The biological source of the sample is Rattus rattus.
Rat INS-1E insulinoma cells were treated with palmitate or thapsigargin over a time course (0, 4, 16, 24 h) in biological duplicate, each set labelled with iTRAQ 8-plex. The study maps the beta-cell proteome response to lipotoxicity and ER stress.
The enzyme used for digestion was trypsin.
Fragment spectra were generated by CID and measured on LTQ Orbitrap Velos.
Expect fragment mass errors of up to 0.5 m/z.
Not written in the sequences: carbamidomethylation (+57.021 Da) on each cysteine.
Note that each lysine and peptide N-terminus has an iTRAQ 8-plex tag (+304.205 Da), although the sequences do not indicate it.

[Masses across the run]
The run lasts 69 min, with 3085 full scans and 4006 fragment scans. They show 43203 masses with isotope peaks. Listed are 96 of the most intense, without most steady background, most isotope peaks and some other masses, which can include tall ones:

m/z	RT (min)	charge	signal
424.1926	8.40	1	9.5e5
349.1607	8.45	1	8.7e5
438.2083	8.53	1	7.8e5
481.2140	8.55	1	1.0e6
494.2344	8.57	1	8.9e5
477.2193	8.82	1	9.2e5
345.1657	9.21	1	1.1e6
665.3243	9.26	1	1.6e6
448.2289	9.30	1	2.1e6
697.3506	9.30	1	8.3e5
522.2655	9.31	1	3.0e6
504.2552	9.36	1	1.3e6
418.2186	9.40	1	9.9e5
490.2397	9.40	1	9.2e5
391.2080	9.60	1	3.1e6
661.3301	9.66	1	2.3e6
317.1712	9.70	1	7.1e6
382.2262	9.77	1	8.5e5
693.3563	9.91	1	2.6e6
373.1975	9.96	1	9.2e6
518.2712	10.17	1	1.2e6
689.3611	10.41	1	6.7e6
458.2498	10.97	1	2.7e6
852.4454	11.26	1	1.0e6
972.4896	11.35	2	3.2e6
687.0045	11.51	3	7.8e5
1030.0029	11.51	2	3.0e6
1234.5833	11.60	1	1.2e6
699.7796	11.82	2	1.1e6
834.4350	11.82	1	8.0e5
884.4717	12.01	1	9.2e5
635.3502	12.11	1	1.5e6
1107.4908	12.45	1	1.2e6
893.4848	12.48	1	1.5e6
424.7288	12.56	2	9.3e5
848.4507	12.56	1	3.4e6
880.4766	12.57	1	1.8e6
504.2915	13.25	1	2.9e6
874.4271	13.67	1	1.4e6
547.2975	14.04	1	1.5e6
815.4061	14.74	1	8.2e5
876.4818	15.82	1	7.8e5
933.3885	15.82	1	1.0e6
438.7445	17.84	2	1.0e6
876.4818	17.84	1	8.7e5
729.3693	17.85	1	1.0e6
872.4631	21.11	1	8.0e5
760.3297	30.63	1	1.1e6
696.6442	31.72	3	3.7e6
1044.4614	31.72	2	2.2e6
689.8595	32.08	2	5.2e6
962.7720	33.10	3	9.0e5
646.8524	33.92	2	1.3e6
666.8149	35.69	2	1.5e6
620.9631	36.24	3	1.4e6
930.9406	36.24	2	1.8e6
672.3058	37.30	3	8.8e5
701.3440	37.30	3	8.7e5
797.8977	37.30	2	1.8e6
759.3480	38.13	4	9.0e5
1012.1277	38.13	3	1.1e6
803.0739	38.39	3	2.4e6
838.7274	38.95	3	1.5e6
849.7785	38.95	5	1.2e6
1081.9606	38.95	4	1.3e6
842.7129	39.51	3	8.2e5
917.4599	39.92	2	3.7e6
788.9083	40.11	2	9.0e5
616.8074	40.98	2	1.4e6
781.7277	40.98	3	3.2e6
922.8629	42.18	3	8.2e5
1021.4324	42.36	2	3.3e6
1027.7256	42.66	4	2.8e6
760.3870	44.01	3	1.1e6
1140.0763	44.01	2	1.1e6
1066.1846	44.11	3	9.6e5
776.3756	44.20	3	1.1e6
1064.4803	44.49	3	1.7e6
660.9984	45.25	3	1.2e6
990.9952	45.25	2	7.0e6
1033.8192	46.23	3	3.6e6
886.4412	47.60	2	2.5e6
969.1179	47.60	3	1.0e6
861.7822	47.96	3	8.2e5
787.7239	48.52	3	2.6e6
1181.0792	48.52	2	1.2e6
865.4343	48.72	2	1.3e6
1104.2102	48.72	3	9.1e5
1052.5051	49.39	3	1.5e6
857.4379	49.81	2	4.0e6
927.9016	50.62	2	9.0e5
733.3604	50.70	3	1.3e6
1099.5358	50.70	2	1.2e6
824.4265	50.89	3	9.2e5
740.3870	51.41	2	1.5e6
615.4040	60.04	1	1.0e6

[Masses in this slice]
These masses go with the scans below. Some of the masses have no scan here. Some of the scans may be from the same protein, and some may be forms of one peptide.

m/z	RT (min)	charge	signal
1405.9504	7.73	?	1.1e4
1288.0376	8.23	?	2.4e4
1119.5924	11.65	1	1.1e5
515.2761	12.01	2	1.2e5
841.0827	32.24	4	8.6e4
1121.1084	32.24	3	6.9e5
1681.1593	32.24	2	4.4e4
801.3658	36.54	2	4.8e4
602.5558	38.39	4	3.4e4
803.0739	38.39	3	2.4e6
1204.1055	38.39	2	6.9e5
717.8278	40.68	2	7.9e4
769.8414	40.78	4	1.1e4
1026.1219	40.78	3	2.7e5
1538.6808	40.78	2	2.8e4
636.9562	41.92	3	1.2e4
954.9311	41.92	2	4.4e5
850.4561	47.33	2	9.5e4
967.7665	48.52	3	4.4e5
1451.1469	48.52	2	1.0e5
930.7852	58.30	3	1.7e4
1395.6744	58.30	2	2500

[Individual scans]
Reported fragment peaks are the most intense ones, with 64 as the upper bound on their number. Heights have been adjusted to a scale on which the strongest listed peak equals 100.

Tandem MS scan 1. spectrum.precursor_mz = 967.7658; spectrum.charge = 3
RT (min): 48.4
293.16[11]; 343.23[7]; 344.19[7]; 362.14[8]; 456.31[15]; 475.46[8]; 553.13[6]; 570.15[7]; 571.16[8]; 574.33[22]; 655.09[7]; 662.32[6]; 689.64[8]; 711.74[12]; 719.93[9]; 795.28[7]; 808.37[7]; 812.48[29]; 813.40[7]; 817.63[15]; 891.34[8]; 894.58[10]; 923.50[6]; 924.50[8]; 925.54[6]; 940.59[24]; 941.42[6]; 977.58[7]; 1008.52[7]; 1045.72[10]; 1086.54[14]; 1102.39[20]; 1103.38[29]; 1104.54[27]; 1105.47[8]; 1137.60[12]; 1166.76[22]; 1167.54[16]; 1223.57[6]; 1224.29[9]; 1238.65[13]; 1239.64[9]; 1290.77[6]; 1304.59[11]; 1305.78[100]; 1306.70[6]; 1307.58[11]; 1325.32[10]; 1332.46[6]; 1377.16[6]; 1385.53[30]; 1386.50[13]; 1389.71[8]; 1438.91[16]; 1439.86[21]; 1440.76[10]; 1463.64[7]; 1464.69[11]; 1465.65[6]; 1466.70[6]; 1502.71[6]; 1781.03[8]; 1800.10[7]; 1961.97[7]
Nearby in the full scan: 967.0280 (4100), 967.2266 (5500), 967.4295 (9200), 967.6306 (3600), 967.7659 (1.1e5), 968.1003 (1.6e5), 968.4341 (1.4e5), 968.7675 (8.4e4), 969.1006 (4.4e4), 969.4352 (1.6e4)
Fragment annotation:
293.16 → y2 +CN
456.31 → y3 +Y
570.15 → y4 +N
812.48 → y6 +LE
940.59 → y7 +Q
1103.38 → y8 +Y
1463.64 → y11 +CSL
362.14 → b1 +G
475.46 → b2 +I
574.33 → b3 +V
689.64 → b4 +D
817.63 → b5 +Q
977.58 → b6 +C
1137.60 → b7 +C
1238.65 → b8 +T
1438.91 → b10 +SI
719.93 → b10²⁺
1961.97 → b14
1045.72 → b15²⁺ +Q
1102.39 → b16²⁺ +L
1166.76 → b17²⁺ +E
1223.57 → b18²⁺ +N
1385.53 → b20²⁺ +YC
553.13 → y4-NH3
795.28 → y6-NH3
923.50 → y7-NH3
1086.54 → y8-NH3
1307.58 → b9-H2O
1781.03 → b13-H2O
813.40 → y6 isotope
941.42 → y7 isotope
1239.64 → b8 isotope
Shortlist:
1) GIVDQCCTSICSLYQLENYCN	very strong
Protein: Insulin-1 (Ins1, P01322, Rattus norvegicus) (or a close relative)

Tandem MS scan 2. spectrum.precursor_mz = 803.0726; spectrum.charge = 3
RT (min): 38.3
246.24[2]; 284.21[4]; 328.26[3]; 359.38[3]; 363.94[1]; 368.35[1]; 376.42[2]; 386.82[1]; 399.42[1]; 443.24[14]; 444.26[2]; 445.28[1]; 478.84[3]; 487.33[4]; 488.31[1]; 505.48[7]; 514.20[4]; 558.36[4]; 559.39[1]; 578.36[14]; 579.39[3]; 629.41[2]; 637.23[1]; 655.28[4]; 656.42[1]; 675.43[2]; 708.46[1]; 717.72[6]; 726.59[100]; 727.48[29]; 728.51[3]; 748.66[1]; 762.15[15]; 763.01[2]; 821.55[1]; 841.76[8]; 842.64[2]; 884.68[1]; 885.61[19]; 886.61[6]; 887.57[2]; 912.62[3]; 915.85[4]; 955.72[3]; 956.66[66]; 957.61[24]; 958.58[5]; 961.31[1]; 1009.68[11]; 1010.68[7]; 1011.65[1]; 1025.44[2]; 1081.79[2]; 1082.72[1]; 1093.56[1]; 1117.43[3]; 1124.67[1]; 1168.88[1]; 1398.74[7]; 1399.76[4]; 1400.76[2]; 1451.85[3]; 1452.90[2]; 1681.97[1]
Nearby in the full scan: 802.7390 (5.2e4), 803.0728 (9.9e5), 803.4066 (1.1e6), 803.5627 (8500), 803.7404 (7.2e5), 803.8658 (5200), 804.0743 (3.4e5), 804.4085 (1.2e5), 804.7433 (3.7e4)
Fragment annotation:
359.38 → y3 +LAR
487.33 → y4 +Q
558.36 → y5 +A
629.41 → y6 +A
912.62 → y9 +DAP
1009.68 → y10 +P
505.48 → y10²⁺
1124.67 → y11 +D
1451.85 → y14 +PDD
762.15 → y15²⁺ +A
915.85 → y18²⁺ +PPL
578.36 → b3 +ASD
675.43 → b4 +P
885.61 → b6 +PL
443.24 → b6²⁺
956.66 → b7 +A
478.84 → b7²⁺
1398.74 → b11
841.76 → b14²⁺ +PDA
1081.79 → b19²⁺
1117.43 → b20²⁺ +A
726.59 → y7 or y14²⁺
488.31 → y4 isotope
559.39 → y5 isotope
579.39 → b3 isotope
886.61 → b6 isotope
957.61 → b7 isotope
1010.68 → y10 isotope
1399.76 → b11 isotope
1452.90 → y14 isotope
Shortlist:
1) ASDPPLAPDDDPDAPAAQLAR	very strong
Protein: ProSAAS (Pcsk1n, Q9QXU9, Rattus norvegicus)

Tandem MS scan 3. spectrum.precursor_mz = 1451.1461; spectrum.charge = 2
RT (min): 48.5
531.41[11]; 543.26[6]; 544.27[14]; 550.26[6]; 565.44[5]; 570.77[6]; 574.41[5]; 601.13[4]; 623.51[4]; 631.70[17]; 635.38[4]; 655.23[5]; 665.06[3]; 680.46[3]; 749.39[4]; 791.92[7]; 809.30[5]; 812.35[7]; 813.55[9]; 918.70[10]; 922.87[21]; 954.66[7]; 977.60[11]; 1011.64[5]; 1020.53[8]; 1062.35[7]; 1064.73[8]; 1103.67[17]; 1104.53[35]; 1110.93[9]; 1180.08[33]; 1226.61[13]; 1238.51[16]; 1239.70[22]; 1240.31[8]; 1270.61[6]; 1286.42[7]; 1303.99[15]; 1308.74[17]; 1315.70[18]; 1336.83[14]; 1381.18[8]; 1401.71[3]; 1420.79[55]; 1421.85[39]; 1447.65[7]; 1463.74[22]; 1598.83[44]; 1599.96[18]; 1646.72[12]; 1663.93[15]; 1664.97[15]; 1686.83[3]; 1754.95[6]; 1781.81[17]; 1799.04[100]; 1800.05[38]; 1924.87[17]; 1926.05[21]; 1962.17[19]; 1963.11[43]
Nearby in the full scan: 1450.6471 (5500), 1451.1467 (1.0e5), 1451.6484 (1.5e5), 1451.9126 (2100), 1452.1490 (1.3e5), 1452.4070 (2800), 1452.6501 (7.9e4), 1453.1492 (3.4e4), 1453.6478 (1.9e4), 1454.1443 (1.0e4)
The same neutral mass as scan 1, in a different charge state and at about the same time. Recurring here: scan 1's b3, b6, b8, b14, y6, y8 and y11.
Fragment annotation:
812.35 → y6
1103.67 → y8 +YQ
1303.99 → y10 +SL
1463.74 → y11 +C
1663.93 → y13 +SI
1924.87 → y15 +CT
574.41 → b3 +GIV
977.60 → b6 +DQC
1238.51 → b8 +CT
1598.83 → b11 +SIC
1799.04 → b13 +SL
1962.17 → b14 +Y
1646.72 → y13-NH3
1308.74 → b9-NH3
1420.79 → b10-H2O
1781.81 → b13-NH3
1421.85 → b10-H2O isotope
1599.96 → b11 isotope
1664.97 → y13 isotope
1800.05 → b13 isotope
1926.05 → y15 isotope
Shortlist:
1) GIVDQCCTSICSLYQLENYCN	strong
Protein: Insulin-1 (Ins1, P01322, Rattus norvegicus) (or a close relative)

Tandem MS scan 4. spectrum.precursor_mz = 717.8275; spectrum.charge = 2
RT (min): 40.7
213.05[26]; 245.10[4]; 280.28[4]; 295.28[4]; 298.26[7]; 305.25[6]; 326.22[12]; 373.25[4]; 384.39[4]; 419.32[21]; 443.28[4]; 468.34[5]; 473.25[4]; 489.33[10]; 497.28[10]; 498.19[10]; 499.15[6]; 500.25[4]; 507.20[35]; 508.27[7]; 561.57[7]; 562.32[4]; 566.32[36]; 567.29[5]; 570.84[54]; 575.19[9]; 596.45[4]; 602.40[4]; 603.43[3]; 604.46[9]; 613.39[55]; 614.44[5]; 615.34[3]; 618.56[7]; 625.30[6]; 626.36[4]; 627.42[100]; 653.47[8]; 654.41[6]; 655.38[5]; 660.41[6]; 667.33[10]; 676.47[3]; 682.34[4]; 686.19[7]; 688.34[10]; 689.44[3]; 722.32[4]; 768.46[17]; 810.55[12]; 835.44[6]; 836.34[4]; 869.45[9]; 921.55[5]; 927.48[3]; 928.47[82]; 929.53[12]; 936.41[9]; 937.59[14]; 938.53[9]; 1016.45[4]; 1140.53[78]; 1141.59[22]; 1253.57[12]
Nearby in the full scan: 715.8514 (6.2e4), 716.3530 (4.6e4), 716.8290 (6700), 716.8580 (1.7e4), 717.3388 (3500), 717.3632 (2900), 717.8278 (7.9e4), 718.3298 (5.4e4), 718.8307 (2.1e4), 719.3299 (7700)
Fragment annotation:
295.28 → y2 +IY
507.20 → y4 +PD
667.33 → y5 +C
869.45 → y7 +SD
1016.45 → y8 +F
419.32 → b1 +N
566.32 → b2 +F
653.47 → b3 +S
768.46 → b4 +D
928.47 → b5 +C
1140.53 → b7 +PD
1253.57 → b8 +I
489.33 → y4-H2O
508.27 → y4 isotope
567.29 → b2 isotope
929.53 → b5 isotope
1141.59 → b7 isotope
Shortlist:
1) NFSDCPDIY	very strong
Protein: Oxysterol-binding protein (Osbpl2, A6KMB6, Rattus norvegicus)

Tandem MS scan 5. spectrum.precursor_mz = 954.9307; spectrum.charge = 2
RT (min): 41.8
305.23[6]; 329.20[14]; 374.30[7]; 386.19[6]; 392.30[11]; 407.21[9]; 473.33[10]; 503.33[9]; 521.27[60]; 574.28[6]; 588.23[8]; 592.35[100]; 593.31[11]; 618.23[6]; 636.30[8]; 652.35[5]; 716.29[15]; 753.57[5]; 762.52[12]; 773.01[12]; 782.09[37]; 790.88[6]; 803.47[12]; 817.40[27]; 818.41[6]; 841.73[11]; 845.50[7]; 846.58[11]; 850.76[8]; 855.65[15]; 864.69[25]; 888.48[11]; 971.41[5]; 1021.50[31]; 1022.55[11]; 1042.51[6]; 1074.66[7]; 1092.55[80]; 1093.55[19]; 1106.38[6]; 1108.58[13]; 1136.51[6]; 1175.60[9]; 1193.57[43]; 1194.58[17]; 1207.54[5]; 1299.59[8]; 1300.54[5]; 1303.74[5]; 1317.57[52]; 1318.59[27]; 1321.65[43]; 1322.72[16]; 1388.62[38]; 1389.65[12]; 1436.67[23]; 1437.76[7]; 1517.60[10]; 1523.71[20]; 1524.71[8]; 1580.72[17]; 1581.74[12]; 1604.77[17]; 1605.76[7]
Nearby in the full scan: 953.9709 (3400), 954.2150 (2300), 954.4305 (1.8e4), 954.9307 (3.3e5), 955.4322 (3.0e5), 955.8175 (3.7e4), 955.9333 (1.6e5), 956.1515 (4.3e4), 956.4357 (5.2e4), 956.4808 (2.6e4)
Fragment annotation:
329.20 → y2 +FY
386.19 → y3 +G
473.33 → y4 +S
588.23 → y5 +D
716.29 → y6 +Q
817.40 → y7 +T
888.48 → y8 +A
1106.38 → y9 +W(diox)
1317.57 → y11 +PN
1388.62 → y12 +A
1517.60 → y13 +E
392.30 → b1 +S
521.27 → b2 +E
592.35 → b3 +A
803.47 → b5 +PN
1021.50 → b6 +W(diox)
1092.55 → b7 +A
1193.57 → b8 +T
1321.65 → b9 +Q
1436.67 → b10 +D
1523.71 → b11 +S
1580.72 → b12 +G
1299.59 → y11-H2O
503.33 → b2-H2O
574.28 → b3-H2O
1074.66 → b7-H2O
1175.60 → b8-H2O
1303.74 → b9-H2O
593.31 → b3 isotope
818.41 → y7 isotope
1022.55 → b6 isotope
1093.55 → b7 isotope
1194.58 → b8 isotope
1318.59 → y11 isotope
1322.72 → b9 isotope
1389.65 → y12 isotope
1437.76 → b10 isotope
1524.71 → b11 isotope
1581.74 → b12 isotope
Shortlist:
1) SEAPNW(diox)ATQDSGFY	strong
Protein: Eukaryotic translation initiation factor 3 subunit E (Eif3e, Q641X8, Rattus norvegicus)

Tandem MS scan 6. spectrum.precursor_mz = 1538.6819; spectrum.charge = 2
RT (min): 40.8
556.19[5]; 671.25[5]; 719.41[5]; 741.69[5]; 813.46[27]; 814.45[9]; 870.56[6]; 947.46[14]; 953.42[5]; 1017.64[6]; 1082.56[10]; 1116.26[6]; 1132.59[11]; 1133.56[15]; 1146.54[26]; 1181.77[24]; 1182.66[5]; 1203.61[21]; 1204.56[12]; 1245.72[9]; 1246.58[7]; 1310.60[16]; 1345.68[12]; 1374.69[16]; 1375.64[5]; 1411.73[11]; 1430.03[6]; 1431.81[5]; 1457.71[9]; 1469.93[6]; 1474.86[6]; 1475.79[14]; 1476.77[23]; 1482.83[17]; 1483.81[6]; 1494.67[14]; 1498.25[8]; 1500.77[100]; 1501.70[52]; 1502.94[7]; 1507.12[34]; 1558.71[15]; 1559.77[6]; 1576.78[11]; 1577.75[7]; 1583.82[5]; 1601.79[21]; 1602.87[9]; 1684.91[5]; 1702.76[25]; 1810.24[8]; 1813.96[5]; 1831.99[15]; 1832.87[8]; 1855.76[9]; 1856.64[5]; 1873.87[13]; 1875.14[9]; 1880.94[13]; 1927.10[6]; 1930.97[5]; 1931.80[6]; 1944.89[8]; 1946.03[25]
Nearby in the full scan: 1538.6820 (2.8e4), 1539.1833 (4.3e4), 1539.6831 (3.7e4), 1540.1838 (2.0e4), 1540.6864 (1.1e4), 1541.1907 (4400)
Fragment annotation:
556.19 → y5
671.25 → y6 +D
947.46 → y8 +FE
1203.61 → y11 +AGQ
1500.77 → y14 +PTV
1601.79 → y15 +T
1702.76 → y16 +T
1831.99 → y17 +E
1930.97 → y18 +V
813.46 → b4
870.56 → b5 +G
1017.64 → b6 +M(ox)
1146.54 → b7 +E
1245.72 → b8 +V
1374.69 → b9 +E
1475.79 → b10 +T
1576.78 → b11 +T
1873.87 → b14 +PTV
1944.89 → b15 +A
1482.83 → y14-H2O
1583.82 → y15-H2O
1684.91 → y16-H2O
1813.96 → y17-H2O
1457.71 → b10-H2O
1558.71 → b11-H2O
1927.10 → b15-H2O
1132.59 → y10 or y21²⁺
814.45 → b4 isotope
1204.56 → y11 isotope
1246.58 → b8 isotope
1375.64 → b9 isotope
1501.70 → y14 isotope
1577.75 → b11 isotope
1602.87 → y15 isotope
1832.87 → y17 isotope
1931.80 → y18 isotope
Shortlist:
1) TYEDGM(ox)EVETTPTVAGQFEDADVDH	very strong
Protein: Methylosome subunit pICln (Clns1a, Q04753, Rattus norvegicus)

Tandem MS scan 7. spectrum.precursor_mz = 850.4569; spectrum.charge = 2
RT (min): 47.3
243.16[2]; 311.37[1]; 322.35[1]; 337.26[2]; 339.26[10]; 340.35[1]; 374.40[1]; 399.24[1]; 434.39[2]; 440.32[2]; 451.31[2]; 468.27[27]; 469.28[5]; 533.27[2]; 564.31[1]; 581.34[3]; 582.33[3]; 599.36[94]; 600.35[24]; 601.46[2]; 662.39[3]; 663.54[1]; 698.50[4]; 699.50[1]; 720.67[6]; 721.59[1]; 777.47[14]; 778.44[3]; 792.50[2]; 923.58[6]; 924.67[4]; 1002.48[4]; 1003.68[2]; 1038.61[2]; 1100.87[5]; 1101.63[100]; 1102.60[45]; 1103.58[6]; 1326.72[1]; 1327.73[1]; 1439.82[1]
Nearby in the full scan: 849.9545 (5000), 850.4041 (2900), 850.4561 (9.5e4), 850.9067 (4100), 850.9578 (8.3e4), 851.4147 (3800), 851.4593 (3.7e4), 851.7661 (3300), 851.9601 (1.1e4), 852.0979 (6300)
Fragment annotation:
599.36 → y5
698.50 → y6 +V
923.58 → y8 +PQ
533.27 → b2 +EV
662.39 → b3 +E
777.47 → b4 +D
1002.48 → b6 +PQ
1101.63 → b7 +V
1326.72 → b9 +PQ
1439.82 → b10 +L
581.34 → y5-H2O
582.33 → y5-NH3
600.35 → y5 isotope
663.54 → b3 isotope
699.50 → y6 isotope
778.44 → b4 isotope
924.67 → y8 isotope
1102.60 → b7 isotope
1327.73 → b9 isotope
Shortlist:
1) EVEDPQVPQLEL	very strong
Protein: Insulin-1 (Ins1, P01322, Rattus norvegicus)

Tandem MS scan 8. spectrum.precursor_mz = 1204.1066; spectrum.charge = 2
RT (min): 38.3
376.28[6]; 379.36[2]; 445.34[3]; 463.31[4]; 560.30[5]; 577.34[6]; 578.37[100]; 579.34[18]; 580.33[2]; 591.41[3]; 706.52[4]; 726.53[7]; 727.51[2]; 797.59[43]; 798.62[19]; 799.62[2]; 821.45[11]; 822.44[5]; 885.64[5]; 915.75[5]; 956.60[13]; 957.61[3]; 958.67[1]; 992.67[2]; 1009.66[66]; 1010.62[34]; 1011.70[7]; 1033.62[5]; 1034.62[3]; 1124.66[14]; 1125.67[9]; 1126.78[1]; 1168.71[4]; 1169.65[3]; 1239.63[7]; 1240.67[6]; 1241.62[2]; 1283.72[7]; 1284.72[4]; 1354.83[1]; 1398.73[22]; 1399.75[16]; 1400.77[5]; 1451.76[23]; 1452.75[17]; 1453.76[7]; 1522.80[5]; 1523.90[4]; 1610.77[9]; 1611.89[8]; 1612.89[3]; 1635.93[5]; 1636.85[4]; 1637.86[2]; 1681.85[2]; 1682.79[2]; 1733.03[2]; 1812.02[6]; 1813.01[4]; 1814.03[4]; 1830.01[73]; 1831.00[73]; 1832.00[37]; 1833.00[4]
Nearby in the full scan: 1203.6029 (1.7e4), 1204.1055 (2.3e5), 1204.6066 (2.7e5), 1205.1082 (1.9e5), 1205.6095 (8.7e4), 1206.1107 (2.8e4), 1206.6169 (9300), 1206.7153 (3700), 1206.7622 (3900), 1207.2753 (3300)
The same neutral mass as scan 2, in a different charge state and at about the same time. Recurring here: that scan's b3, b6, b7, b11, y10, y11, y14 and y18²⁺.
Fragment annotation:
726.53 → y7
797.59 → y8 +A
1009.66 → y10 +PD
1124.66 → y11 +D
1239.63 → y12 +D
1451.76 → y14 +PD
1522.80 → y15 +A
1635.93 → y16 +L
1733.03 → y17 +P
1830.01 → y18 +P
915.75 → y18²⁺
376.28 → b1 +A
463.31 → b2 +S
578.37 → b3 +D
885.64 → b6 +PPL
956.60 → b7 +A
1168.71 → b9 +PD
1283.72 → b10 +D
1398.73 → b11 +D
1610.77 → b13 +PD
1681.85 → b14 +A
992.67 → y10-NH3
1812.02 → y18-H2O
445.34 → b2-H2O
560.30 → b3-H2O
579.34 → b3 isotope
727.51 → y7 isotope
798.62 → y8 isotope
957.61 → b7 isotope
1010.62 → y10 isotope
1125.67 → y11 isotope
1169.65 → b9 isotope
1240.67 → y12 isotope
1284.72 → b10 isotope
1399.75 → b11 isotope
1452.75 → y14 isotope
1523.90 → y15 isotope
1611.89 → b13 isotope
1636.85 → y16 isotope
1682.79 → b14 isotope
1831.00 → y18 isotope
Shortlist:
1) ASDPPLAPDDDPDAPAAQLAR	very strong
Protein: ProSAAS (Pcsk1n, Q9QXU9, Rattus norvegicus)

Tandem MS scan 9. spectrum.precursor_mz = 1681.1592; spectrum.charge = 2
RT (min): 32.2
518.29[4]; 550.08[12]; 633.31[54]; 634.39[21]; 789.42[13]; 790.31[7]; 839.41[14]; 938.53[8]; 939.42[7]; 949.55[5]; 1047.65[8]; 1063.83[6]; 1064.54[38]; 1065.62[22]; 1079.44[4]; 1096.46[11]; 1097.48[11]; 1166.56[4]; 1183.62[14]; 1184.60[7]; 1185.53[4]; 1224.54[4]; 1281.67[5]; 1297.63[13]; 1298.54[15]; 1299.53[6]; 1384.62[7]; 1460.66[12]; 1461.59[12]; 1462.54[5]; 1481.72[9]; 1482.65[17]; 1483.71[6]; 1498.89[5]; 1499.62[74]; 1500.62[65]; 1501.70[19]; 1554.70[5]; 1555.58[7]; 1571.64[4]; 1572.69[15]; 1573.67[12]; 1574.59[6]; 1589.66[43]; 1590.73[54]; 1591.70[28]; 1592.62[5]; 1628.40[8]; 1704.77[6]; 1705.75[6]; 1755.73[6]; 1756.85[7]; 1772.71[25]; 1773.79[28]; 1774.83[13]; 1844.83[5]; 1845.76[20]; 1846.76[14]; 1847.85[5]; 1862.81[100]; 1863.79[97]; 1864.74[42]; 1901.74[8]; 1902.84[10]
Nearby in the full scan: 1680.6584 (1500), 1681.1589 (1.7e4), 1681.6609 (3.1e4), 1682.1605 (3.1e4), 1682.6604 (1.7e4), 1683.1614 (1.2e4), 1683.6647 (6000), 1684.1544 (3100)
Fragment annotation:
550.08 → y4
839.41 → y6 +CE
938.53 → y7 +V
1096.46 → y9 +GT
1183.62 → y10 +S
1297.63 → y11 +N
1460.66 → y12 +Y
1589.66 → y13 +E
1704.77 → y14 +D
1862.81 → y16 +GT
518.29 → b2 +VN
633.31 → b3 +D
789.42 → b5 +GV
949.55 → b6 +C
1064.54 → b7 +D
1224.54 → b8 +C
1384.62 → b9 +C
1499.62 → b10 +D
1772.71 → b13 +GTD
1901.74 → b14 +E
1079.44 → y9-NH3
1166.56 → y10-NH3
1571.64 → y13-H2O
1572.69 → y13-NH3
1844.83 → y16-H2O
1845.76 → y16-NH3
1047.65 → b7-NH3
1481.72 → b10-H2O
1482.65 → b10-NH3
1755.73 → b13-NH3
634.39 → b3 isotope
790.31 → b5 isotope
1065.62 → b7 isotope
1184.60 → y10 isotope
1461.59 → y12 isotope
1483.71 → b10-NH3 isotope
1500.62 → b10 isotope
1573.67 → y13-NH3 isotope
1705.75 → y14 isotope
1756.85 → b13-NH3 isotope
1773.79 → b13 isotope
1846.76 → y16-NH3 isotope
1863.79 → y16 isotope
1902.84 → b14 isotope
Shortlist:
1) VNDGVCDCCDGTDEYNSGTVCENTCR	very strong
Protein: Glucosidase 2 subunit beta (Prkcsh, F7EM53, Rattus norvegicus)

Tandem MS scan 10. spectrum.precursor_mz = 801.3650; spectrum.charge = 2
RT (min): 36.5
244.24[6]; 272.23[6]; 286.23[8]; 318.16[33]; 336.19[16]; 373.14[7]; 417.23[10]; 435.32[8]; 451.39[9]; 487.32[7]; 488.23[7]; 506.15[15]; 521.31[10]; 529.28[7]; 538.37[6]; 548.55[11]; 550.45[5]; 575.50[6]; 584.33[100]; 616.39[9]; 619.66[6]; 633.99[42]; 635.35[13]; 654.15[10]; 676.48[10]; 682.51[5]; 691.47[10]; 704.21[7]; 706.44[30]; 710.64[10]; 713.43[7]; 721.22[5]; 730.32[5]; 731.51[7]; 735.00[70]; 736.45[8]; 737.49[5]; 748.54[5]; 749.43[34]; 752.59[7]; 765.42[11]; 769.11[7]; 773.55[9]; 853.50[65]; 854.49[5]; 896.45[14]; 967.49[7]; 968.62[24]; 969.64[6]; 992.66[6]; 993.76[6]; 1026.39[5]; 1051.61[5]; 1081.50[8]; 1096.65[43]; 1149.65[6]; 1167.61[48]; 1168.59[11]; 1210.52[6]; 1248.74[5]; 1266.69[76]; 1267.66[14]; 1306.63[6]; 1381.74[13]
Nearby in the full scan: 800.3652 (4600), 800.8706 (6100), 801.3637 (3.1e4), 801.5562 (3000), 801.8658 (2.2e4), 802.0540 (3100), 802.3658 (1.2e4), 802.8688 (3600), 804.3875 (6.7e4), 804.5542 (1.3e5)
Fragment annotation:
336.19 → y3 +DSD
435.32 → y4 +V
506.15 → y5 +A
749.43 → y7 +DQ
896.45 → y8 +F
967.49 → y9 +A
1081.50 → y10 +N
1210.52 → y11 +E
521.31 → b2 +SE
635.35 → b3 +N
706.44 → b4 +A
853.50 → b5 +F
968.62 → b6 +D
1096.65 → b7 +Q
1167.61 → b8 +A
1266.69 → b9 +V
1381.74 → b10 +D
318.16 → y3-H2O
417.23 → y4-H2O
488.23 → y5-H2O
616.39 → y6-H2O
1149.65 → b8-H2O
1248.74 → b9-H2O
854.49 → b5 isotope
969.64 → b6 isotope
1168.59 → b8 isotope
1267.66 → b9 isotope
Shortlist:
1) SENAFDQAVDSD	very strong
Protein: Ectonucleoside triphosphate diphosphohydrolase 3 (Entpd3, A0A0G2K5S7, Rattus norvegicus)

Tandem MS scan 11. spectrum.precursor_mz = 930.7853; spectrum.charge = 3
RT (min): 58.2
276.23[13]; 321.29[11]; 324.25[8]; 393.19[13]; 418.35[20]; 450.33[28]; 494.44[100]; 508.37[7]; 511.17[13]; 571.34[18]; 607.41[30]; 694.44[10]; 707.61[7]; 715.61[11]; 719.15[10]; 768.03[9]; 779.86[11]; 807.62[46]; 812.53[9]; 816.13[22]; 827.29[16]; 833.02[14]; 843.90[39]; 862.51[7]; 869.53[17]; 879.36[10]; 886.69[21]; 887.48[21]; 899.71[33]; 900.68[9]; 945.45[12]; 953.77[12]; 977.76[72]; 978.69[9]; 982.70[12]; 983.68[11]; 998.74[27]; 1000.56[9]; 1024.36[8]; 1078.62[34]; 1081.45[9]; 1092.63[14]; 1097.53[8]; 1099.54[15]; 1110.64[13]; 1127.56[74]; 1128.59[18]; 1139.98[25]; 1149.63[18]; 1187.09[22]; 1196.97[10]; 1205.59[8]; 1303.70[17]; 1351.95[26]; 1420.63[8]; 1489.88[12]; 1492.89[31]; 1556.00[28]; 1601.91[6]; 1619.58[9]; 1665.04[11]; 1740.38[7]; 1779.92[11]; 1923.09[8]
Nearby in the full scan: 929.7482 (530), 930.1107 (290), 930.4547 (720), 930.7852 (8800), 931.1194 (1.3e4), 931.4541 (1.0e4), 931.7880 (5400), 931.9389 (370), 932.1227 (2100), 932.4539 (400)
Fragment annotation:
393.19 → y2 +W(diox)R
494.44 → y3 +T
607.41 → y4 +I
869.53 → y6 +DF
998.74 → y7 +E
1127.56 → y8 +E
879.36 → y14²⁺
1187.09 → y20²⁺
418.35 → b1 +I
694.44 → b3 +FE
807.62 → b4 +L
977.76 → b6 +GL
719.15 → b11²⁺
1092.63 → b17²⁺
1110.64 → y8-NH3
812.53 → y13-H2O²⁺
978.69 → b6 isotope
1128.59 → y8 isotope
Shortlist:
1) IFELGLGDDDGNLEEDFITW(diox)R	strong
Protein: NADPH--cytochrome P450 reductase (Por, P00388, Rattus norvegicus)

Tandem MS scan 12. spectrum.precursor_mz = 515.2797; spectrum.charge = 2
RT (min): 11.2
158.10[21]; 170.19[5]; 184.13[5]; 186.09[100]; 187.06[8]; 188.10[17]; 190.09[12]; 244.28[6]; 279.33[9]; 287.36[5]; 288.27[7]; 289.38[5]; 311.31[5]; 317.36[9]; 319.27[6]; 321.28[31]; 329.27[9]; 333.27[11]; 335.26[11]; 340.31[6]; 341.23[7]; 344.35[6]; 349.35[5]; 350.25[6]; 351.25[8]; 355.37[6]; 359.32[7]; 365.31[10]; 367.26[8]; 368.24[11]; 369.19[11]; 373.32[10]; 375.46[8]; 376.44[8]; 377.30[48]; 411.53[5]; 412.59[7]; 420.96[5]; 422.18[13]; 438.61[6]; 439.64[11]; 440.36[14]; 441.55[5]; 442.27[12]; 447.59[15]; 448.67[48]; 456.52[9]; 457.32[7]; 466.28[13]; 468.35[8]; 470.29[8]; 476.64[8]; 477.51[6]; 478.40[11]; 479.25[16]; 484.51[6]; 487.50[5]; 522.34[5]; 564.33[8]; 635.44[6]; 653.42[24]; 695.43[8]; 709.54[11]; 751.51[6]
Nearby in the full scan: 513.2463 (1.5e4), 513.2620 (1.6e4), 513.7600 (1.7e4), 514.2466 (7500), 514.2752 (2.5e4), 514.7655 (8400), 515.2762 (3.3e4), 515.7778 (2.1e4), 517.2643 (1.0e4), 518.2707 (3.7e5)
Fragment annotation: no assignments
Shortlist: not identified

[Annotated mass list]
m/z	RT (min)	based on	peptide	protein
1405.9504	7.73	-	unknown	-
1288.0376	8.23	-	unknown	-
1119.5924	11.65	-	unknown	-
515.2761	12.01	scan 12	unknown	-
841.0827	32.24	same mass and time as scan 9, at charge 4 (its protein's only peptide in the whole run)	VNDGVCDCCDGTDEYNSGTVCENTCR	Prkcsh (rests on one peptide)
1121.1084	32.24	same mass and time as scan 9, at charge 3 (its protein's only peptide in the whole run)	VNDGVCDCCDGTDEYNSGTVCENTCR	Prkcsh (rests on one peptide)
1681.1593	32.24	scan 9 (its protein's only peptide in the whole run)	VNDGVCDCCDGTDEYNSGTVCENTCR	Prkcsh (rests on one peptide)
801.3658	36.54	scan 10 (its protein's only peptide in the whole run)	SENAFDQAVDSD	Entpd3 (rests on one peptide)
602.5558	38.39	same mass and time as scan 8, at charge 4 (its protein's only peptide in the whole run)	ASDPPLAPDDDPDAPAAQLAR	Pcsk1n (rests on one peptide)
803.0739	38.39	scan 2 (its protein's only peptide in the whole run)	ASDPPLAPDDDPDAPAAQLAR	Pcsk1n (rests on one peptide)
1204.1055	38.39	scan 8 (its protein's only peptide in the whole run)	ASDPPLAPDDDPDAPAAQLAR	Pcsk1n (rests on one peptide)
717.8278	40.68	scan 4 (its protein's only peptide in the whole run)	NFSDCPDIY	Osbpl2 (rests on one peptide)
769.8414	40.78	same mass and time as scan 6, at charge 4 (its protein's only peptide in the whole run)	TYEDGM(ox)EVETTPTVAGQFEDADVDH	Clns1a (rests on one peptide)
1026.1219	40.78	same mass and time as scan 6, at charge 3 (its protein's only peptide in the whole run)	TYEDGM(ox)EVETTPTVAGQFEDADVDH	Clns1a (rests on one peptide)
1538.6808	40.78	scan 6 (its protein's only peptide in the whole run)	TYEDGM(ox)EVETTPTVAGQFEDADVDH	Clns1a (rests on one peptide)
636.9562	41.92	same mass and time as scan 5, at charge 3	SEAPNW(diox)ATQDSGFY	Eif3e
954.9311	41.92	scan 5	SEAPNW(diox)ATQDSGFY	Eif3e
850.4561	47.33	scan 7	EVEDPQVPQLEL	Ins1
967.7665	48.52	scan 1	GIVDQCCTSICSLYQLENYCN	Ins1 (or a close relative)
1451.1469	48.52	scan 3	GIVDQCCTSICSLYQLENYCN	Ins1 (or a close relative)
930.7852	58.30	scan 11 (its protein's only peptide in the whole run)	IFELGLGDDDGNLEEDFITW(diox)R	Por (rests on one peptide)
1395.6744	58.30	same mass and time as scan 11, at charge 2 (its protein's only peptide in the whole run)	IFELGLGDDDGNLEEDFITW(diox)R	Por (rests on one peptide)

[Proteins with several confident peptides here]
- Scans 1, 3 and 7: 2 peptides of Insulin-1 (Ins1, P01322, Rattus norvegicus). These scans cover residues 57-68 and 90-110 of its 110 residues. 1 of the peptides could also come from a close relative.